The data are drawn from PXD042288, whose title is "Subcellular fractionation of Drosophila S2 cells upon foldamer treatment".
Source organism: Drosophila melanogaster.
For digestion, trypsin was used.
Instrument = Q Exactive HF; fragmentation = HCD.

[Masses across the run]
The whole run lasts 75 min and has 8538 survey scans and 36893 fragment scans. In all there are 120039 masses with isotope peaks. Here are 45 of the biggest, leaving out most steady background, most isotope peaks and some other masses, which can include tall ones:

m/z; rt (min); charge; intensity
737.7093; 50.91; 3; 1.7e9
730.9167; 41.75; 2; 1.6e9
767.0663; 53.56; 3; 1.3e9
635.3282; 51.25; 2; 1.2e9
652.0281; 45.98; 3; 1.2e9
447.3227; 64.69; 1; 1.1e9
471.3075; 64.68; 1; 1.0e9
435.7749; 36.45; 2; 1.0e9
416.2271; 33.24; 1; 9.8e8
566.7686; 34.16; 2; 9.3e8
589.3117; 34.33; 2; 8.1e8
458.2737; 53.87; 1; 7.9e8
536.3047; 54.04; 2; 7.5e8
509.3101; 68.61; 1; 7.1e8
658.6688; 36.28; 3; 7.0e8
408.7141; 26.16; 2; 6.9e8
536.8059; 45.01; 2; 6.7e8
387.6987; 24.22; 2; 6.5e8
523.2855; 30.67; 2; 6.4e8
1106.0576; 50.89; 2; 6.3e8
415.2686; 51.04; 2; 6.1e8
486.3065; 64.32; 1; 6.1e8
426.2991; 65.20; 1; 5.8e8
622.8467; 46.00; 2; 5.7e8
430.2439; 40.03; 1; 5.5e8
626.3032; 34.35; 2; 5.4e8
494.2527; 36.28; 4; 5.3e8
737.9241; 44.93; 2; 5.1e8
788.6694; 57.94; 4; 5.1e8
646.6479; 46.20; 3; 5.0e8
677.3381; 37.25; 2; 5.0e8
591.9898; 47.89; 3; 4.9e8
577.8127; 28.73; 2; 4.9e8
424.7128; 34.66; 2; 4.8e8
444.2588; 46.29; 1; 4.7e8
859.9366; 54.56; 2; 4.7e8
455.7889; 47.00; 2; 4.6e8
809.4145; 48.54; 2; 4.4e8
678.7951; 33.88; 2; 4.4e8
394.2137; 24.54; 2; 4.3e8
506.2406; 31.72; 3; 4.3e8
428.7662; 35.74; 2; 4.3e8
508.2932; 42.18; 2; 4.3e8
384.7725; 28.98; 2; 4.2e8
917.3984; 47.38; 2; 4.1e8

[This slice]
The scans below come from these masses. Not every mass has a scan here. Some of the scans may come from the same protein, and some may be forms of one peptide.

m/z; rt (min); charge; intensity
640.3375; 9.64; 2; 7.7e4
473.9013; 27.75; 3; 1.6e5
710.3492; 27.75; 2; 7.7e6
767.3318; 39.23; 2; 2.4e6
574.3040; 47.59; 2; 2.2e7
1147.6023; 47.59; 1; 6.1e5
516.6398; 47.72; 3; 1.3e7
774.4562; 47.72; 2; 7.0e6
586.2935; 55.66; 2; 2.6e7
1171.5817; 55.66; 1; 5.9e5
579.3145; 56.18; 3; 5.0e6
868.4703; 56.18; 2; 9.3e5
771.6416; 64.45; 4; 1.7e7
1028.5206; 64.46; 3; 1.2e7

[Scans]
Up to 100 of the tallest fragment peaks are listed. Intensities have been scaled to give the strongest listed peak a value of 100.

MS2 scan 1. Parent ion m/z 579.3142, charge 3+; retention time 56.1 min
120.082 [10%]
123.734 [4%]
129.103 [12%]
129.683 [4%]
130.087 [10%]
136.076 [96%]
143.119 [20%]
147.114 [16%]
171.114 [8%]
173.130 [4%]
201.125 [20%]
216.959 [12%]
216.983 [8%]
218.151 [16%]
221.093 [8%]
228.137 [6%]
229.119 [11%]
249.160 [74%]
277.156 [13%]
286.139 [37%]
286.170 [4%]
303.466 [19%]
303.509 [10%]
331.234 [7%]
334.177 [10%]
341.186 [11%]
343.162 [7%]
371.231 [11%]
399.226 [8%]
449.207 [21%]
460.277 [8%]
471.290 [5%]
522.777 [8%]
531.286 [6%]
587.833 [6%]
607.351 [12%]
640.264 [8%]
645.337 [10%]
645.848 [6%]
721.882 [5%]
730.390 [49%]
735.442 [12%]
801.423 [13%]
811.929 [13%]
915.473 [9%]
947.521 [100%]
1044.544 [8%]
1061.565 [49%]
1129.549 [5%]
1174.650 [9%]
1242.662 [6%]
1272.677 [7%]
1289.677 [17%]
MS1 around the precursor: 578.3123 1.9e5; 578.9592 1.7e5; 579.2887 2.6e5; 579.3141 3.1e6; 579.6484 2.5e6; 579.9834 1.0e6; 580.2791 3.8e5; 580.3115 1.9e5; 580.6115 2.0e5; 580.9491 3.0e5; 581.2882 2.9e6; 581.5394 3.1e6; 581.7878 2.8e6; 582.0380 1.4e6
Fragment ions:
ion	m/z
y1	147.114
y2	218.151
y3	331.234
y4	460.277
y5	607.351
y6	735.442
y8	947.521
y9	1061.565
y9++	531.286
y10	1174.650
y10++	587.833
y11	1289.677
y11++	645.337
y13++	730.390
y14++	811.929
b2	277.156
b3	334.177
y1-H2O	129.103
y1-NH3	130.087
y2-NH3	201.125
y9-NH3	1044.544
y9-NH3++	522.777
y13-NH3++	721.882
a2	249.160
GI-CO internal	143.119
GI internal	171.114
YG internal	221.093
ID internal	229.119
GID internal	286.139
PDK internal	341.186
DIN internal	343.162
GIDI internal	399.226
YGID internal	449.207
imm F	120.082
imm Y	136.076
Peptide call: IYGIDINPDKFELAK
Estimated probability: 99%
Source protein: Alcohol dehydrogenase class-3 (Fdh, P46415)

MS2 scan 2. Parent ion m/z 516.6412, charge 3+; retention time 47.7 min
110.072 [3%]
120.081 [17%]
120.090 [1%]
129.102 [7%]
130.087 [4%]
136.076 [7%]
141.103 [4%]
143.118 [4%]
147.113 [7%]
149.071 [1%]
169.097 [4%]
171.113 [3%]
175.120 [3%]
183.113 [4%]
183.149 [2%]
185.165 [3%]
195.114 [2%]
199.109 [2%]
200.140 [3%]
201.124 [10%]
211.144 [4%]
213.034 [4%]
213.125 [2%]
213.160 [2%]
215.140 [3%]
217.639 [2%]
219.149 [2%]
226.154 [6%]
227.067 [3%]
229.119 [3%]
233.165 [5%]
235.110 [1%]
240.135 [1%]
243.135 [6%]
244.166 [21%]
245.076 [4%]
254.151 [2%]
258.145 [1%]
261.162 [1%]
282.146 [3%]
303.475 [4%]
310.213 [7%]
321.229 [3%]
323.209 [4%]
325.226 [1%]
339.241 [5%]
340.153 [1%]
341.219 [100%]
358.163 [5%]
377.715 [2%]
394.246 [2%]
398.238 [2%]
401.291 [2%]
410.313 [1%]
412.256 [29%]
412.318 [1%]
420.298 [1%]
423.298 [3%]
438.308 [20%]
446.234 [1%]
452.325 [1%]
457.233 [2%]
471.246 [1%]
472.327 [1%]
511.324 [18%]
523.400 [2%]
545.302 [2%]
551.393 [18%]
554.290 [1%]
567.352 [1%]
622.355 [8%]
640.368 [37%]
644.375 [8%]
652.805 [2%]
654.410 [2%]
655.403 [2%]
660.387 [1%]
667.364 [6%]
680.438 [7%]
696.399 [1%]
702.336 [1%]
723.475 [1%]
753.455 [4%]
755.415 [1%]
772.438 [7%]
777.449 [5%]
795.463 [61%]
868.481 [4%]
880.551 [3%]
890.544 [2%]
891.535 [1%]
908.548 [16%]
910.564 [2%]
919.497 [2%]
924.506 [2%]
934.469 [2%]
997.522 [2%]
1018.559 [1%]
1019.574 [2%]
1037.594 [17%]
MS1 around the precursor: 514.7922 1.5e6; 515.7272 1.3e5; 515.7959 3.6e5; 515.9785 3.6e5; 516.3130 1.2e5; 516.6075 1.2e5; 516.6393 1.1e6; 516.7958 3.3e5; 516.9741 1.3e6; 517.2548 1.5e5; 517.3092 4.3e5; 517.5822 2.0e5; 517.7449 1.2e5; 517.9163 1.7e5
Fragment ions:
ion	m/z
y1	147.113
y2	244.166
y3	341.219
y3++	171.113
y4	412.256
y5	511.324
y6	640.368
y7	753.455
y8	868.481
y9	997.522
b2	226.154
b3	339.241
b4	438.308
b5	551.393
b6	680.438
b7	795.463
b7++	398.238
b8	908.548
b9	1037.594
y1-H2O	129.102
y1-NH3	130.087
y3-H2O	323.209
y4-H2O	394.246
y6-H2O	622.355
b3-H2O	321.229
b4-H2O	420.298
b4-NH3++	211.144
b7-H2O	777.449
b8-H2O	890.544
b9-H2O	1019.574
a4	410.313
a5	523.400
a8	880.551
AP-CO internal	141.103
AP internal	169.097
LV-CO internal	185.165
PP internal	195.114
DI-CO internal	201.124
LV internal	213.160
IE-CO internal	215.140
ED-H2O internal	227.067
DI internal	229.119
IE internal	243.135
ED internal	245.076
PLV internal	310.213
IED-H2O internal	340.153
IED internal	358.163
PLVI internal	423.298
VIED internal	457.233
IEDI internal	471.246
PLVIED internal	667.364
Peptide call: KPLVIEDIEVAPPK
Estimated probability: 99%
Source protein: Alcohol dehydrogenase class-3 (Fdh, P46415)

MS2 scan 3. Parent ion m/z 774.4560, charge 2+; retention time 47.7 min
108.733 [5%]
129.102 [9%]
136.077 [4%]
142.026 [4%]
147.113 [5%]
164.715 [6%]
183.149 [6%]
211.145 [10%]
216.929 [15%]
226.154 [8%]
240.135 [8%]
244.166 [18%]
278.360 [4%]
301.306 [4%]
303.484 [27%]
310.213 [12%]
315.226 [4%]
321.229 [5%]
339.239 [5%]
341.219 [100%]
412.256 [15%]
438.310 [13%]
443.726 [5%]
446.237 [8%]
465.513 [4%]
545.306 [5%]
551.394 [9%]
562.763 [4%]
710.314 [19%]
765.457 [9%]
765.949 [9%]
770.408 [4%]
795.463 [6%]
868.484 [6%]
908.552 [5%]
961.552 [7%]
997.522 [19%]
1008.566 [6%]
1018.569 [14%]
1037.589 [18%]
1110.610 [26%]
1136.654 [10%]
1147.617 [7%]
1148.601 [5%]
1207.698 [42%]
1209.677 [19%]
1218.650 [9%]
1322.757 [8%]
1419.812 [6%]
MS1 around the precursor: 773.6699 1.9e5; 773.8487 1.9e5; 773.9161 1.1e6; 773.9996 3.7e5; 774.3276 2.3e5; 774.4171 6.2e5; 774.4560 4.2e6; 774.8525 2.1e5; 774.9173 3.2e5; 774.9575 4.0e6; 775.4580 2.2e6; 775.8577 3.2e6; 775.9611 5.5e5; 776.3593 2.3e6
The same neutral mass as scan 2, at another charge and at about the same time. Recurring here: that scan's b8, b9, y1, y2, y3, y4, y8 and y9.
Fragment ions:
ion	m/z
y1	147.113
y2	244.166
y3	341.219
y4	412.256
y8	868.484
y9	997.522
y10	1110.610
y11	1209.677
y12	1322.757
y13	1419.812
b2	226.154
b3	339.239
b4	438.310
b5	551.394
b7	795.463
b8	908.552
b9	1037.589
b10	1136.654
b11	1207.698
y1-H2O	129.102
b3-H2O	321.229
precursor-H2O++	765.457
precursor-NH3++	765.949
PL-CO internal	183.149
PL internal	211.145
PLV internal	310.213
Peptide call: KPLVIEDIEVAPPK
Estimated probability: 99%
Source protein: Alcohol dehydrogenase class-3 (Fdh, P46415)

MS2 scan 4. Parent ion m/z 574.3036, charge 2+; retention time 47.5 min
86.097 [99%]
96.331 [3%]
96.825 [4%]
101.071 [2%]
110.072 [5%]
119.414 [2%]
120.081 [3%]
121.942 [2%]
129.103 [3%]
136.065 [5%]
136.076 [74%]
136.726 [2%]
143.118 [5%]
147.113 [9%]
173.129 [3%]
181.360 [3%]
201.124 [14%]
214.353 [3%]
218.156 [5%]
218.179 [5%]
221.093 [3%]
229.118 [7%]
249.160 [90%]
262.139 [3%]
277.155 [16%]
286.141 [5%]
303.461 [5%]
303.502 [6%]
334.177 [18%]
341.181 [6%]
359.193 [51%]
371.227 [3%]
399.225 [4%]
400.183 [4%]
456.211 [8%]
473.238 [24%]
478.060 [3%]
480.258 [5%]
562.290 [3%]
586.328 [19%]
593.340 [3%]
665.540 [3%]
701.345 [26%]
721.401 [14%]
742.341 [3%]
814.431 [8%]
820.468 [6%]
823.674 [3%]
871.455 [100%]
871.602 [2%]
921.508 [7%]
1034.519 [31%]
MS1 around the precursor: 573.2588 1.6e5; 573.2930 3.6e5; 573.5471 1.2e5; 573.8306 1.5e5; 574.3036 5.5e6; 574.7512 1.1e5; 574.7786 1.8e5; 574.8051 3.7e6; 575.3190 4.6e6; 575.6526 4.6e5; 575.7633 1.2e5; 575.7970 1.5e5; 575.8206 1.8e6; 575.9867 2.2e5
Against scan 1, the neutral mass is about 588.33 Da lighter. Recurring here: scan 1's b2, b3 and y1. Moved by the same mass: that scan's y8 to 359.193 (y3 here), y9 to 473.238 (y4 here), y10 to 586.328 (y5 here), y11 to 701.345 (y6 here).
Fragment ions:
ion	m/z
y1	147.113
y2	262.139
y3	359.193
y4	473.238
y5	586.328
y6	701.345
y7	814.431
y8	871.455
y9	1034.519
b2	277.155
b3	334.177
b5	562.290
y1-H2O	129.103
y3-H2O	341.181
y4-NH3	456.211
a2	249.160
ID-CO internal	201.124
YG internal	221.093
ID internal	229.118
GID internal	286.141
GIDI internal	399.225
imm L/I	86.097
imm Y	136.076
Peptide call: IYGIDINPDK
Estimated probability: 99%
Source protein: Alcohol dehydrogenase class-3 (Fdh, P46415)

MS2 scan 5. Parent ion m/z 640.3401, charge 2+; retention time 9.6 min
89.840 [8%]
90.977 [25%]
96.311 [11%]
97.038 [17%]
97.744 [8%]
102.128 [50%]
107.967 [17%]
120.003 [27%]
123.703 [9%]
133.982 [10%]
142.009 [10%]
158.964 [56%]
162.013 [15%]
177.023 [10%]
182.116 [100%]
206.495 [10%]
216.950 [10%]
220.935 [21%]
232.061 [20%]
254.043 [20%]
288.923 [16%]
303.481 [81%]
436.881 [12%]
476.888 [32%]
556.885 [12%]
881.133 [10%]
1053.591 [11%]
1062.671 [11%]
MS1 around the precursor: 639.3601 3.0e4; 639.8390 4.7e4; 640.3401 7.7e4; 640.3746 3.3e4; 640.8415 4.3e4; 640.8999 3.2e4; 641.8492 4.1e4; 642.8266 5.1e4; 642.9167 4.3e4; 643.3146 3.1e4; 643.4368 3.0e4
Fragment ions: -
Peptide call: none found

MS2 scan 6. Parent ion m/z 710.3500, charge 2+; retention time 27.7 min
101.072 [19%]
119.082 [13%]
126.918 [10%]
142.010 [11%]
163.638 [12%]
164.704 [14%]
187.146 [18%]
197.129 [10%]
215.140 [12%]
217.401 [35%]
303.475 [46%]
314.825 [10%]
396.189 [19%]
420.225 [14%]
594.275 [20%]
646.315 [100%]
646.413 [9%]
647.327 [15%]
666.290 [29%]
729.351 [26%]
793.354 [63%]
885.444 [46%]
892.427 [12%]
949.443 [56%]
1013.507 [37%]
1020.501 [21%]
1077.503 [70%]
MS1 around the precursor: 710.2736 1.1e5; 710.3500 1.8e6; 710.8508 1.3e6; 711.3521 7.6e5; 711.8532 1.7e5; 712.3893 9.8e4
Fragment ions:
ion	m/z
y4	420.225
y6	646.315
y7	793.354
y8	892.427
y9	949.443
y11	1077.503
b2	215.140
y7-CH4SO	729.351
y9-CH4SO	885.444
y11-CH4SO	1013.507
y12-H2O++	594.275
b2-H2O	197.129
a2	187.146
imm Q	101.072
Peptide call: LTQGAGVM(ox)PEGTSR
Estimated probability: 99%
Source protein: Alcohol dehydrogenase class-3 (Fdh, P46415)

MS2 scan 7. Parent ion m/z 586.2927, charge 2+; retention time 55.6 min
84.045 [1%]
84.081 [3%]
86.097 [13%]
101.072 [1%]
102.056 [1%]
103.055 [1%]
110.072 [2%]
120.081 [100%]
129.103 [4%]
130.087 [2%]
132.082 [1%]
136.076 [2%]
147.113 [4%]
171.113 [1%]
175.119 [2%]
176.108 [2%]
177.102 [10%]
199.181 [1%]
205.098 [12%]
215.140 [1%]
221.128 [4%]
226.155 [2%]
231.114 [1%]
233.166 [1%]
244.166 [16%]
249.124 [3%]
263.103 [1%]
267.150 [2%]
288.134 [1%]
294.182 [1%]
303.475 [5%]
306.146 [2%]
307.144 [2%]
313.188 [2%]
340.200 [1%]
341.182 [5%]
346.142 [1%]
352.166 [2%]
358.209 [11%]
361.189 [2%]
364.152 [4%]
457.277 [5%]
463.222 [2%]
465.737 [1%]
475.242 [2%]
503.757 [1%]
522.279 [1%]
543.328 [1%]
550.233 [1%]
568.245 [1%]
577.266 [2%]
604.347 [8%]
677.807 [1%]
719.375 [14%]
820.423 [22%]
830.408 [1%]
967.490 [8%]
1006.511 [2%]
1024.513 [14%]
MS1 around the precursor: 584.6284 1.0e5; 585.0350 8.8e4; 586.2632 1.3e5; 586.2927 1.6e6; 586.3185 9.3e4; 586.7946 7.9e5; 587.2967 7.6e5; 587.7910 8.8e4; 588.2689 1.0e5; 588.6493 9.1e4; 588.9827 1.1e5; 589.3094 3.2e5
Fragment ions:
ion	m/z
y1	147.113
y2	244.166
y3	358.209
y4	457.277
y5	604.347
y6	719.375
y7	820.423
y8	967.490
y9	1024.513
b2	205.098
b3	352.166
b5	568.245
y1-H2O	129.103
y1-NH3	130.087
y2-H2O	226.155
y3-H2O	340.200
y3-NH3	341.182
y8-H2O++	475.242
y9-H2O	1006.511
y9-H2O++	503.757
b5-H2O	550.233
a2	177.102
FT-CO internal	221.128
FT-H2O internal	231.114
FT internal	249.124
DF internal	263.103
GFT-H2O internal	288.134
GFT internal	306.146
FTD-H2O internal	346.142
FVN internal	361.189
FTD internal	364.152
TDFV internal	463.222
imm K-NH3	84.081
imm F	120.081
Peptide call: FGFTDFVNPK
Estimated probability: 99%
Source protein: Alcohol dehydrogenase class-3 (Fdh, P46415)

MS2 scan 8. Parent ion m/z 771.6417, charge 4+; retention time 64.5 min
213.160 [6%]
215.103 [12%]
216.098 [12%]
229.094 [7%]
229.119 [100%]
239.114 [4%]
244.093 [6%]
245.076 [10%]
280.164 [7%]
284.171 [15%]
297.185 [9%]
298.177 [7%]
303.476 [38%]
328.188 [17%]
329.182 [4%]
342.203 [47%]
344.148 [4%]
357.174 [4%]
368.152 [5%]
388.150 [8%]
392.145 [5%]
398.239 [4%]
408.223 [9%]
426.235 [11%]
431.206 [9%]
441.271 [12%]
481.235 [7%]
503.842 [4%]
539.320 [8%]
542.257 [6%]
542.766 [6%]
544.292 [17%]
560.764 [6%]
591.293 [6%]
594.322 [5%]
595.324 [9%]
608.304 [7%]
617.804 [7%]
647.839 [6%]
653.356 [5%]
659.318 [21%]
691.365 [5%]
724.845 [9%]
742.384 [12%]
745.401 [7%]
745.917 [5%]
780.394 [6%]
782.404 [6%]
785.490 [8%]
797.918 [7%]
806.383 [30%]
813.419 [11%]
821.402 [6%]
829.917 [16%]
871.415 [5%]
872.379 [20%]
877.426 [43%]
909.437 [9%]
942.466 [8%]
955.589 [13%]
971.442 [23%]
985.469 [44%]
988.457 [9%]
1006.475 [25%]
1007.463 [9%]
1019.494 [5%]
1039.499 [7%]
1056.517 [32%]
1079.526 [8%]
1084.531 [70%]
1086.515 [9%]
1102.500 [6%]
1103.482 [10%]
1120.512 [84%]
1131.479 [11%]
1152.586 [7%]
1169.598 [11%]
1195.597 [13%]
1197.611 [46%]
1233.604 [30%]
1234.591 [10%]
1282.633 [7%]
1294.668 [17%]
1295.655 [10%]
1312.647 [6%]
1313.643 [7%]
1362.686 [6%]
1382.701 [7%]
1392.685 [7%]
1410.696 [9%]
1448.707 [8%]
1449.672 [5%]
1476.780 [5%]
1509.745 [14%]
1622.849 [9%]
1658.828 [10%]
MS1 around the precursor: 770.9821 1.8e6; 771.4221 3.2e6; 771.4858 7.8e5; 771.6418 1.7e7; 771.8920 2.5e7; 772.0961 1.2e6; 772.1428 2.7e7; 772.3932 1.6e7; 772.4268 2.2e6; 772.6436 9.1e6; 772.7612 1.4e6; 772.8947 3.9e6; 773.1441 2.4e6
Fragment ions:
ion	m/z
y2	284.171
y3	431.206
y4	544.292
y5	659.318
y6	806.383
y7	877.426
y8	1006.475
y9	1120.512
y9++	560.764
y10	1233.604
y12	1448.707
y12++	724.845
y14	1658.828
y14++	829.917
y17++	1019.494
b2	229.119
b3	342.203
b4	441.271
b11	1312.647
y5-CH4SO	595.324
y8-H2O	988.457
y9-CH4SO	1056.517
y9-H2O	1102.500
y9-NH3	1103.482
y10-CH4SO	1169.598
y10-H2O++	608.304
y14-CH4SO++	797.918
y14-NH3++	821.402
y16-NH3++	942.466
y22-NH3++	1313.643
y23-H2O++	1362.686
LV internal	213.160
VD internal	215.103
SQ internal	216.098
TH internal	239.114
NE internal	244.093
DE internal	245.076
PLS-H2O internal	280.164
PLS internal	298.177
LVD internal	328.188
LSQ internal	329.182
VDE internal	344.148
DEF internal	392.145
PLSQ internal	426.235
PLSQI internal	539.320
Peptide call: DLLVDEFITHELPLSQINEAFDLM(ox)HK
Estimated probability: 99%
Source protein: Alcohol dehydrogenase class-3 (Fdh, P46415)

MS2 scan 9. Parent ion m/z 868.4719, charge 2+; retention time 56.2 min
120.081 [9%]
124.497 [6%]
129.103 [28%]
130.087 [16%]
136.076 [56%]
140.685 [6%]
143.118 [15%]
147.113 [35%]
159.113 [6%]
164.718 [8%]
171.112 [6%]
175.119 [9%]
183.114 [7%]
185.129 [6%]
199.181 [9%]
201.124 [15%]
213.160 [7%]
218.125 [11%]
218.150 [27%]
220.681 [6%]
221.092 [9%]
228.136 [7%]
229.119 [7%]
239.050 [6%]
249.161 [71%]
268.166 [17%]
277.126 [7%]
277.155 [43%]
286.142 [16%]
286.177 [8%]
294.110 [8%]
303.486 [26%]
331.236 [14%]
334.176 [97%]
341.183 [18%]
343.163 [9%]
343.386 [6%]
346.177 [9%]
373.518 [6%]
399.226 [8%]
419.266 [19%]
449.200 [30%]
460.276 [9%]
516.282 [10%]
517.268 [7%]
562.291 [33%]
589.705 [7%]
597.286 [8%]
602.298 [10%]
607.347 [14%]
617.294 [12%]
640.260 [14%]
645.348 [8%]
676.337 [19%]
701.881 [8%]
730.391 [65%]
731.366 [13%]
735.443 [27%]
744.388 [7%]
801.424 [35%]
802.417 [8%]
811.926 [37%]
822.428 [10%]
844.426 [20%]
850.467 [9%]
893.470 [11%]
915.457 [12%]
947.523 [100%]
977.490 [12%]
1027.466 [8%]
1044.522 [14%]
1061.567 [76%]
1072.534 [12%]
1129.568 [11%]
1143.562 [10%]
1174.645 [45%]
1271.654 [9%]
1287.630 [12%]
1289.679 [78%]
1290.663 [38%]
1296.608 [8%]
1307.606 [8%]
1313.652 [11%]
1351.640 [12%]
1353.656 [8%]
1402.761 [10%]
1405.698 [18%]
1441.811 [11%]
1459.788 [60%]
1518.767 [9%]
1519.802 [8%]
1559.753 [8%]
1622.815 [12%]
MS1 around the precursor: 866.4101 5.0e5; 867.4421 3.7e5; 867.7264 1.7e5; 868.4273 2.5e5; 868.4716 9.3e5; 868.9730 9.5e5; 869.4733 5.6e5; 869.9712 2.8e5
Same neutral mass as scan 1, at another charge and at about the same time. The peaks in common include scan 1's y6, y8, y9, y10, y11, y11++, y13++ and y14++.
Fragment ions:
ion	m/z
y1	147.113
y2	218.150
y3	331.236
y4	460.276
y5	607.347
y6	735.443
y7	850.467
y8	947.523
y9	1061.567
y10	1174.645
y11	1289.679
y11++	645.348
y12	1402.761
y12++	701.881
y13	1459.788
y13++	730.391
y14++	811.926
b2	277.155
b3	334.176
b5	562.291
b12	1405.698
b13	1518.767
y1-H2O	129.103
y1-NH3	130.087
y2-NH3	201.124
y9-NH3	1044.522
y11-H2O	1271.654
a2	249.161
GI-CO internal	143.118
GI internal	171.112
LA internal	185.129
YG internal	221.092
IN internal	228.136
ID internal	229.119
GID internal	286.142
PDK internal	341.183
DIN internal	343.163
GIDI internal	399.226
YGID internal	449.200
PDKFE internal	617.294
imm F	120.081
imm Y	136.076
Peptide call: IYGIDINPDKFELAK
Estimated probability: 99%
Source protein: Alcohol dehydrogenase class-3 (Fdh, P46415)

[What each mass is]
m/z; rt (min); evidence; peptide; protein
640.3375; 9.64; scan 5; unknown; -
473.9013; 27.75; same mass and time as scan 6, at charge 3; LTQGAGVM(ox)PEGTSR; Fdh
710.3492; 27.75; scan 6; LTQGAGVM(ox)PEGTSR; Fdh
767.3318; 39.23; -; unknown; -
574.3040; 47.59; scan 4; IYGIDINPDK; Fdh
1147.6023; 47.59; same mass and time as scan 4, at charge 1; IYGIDINPDK; Fdh
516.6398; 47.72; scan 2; KPLVIEDIEVAPPK; Fdh
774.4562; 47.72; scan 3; KPLVIEDIEVAPPK; Fdh
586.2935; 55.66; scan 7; FGFTDFVNPK; Fdh
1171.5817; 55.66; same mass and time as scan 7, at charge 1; FGFTDFVNPK; Fdh
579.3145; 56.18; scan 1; IYGIDINPDKFELAK; Fdh
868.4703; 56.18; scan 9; IYGIDINPDKFELAK; Fdh
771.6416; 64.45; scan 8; DLLVDEFITHELPLSQINEAFDLM(ox)HK; Fdh
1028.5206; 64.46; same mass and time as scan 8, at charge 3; DLLVDEFITHELPLSQINEAFDLM(ox)HK; Fdh

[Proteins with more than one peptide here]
- Scans 1, 2, 3, 4, 6, 7, 8 and 9: 6 peptides of Alcohol dehydrogenase class-3 (Fdh, P46415). These scans cover residues 21-34, 119-132, 222-236, 238-247 and 344-369 of its 379 residues.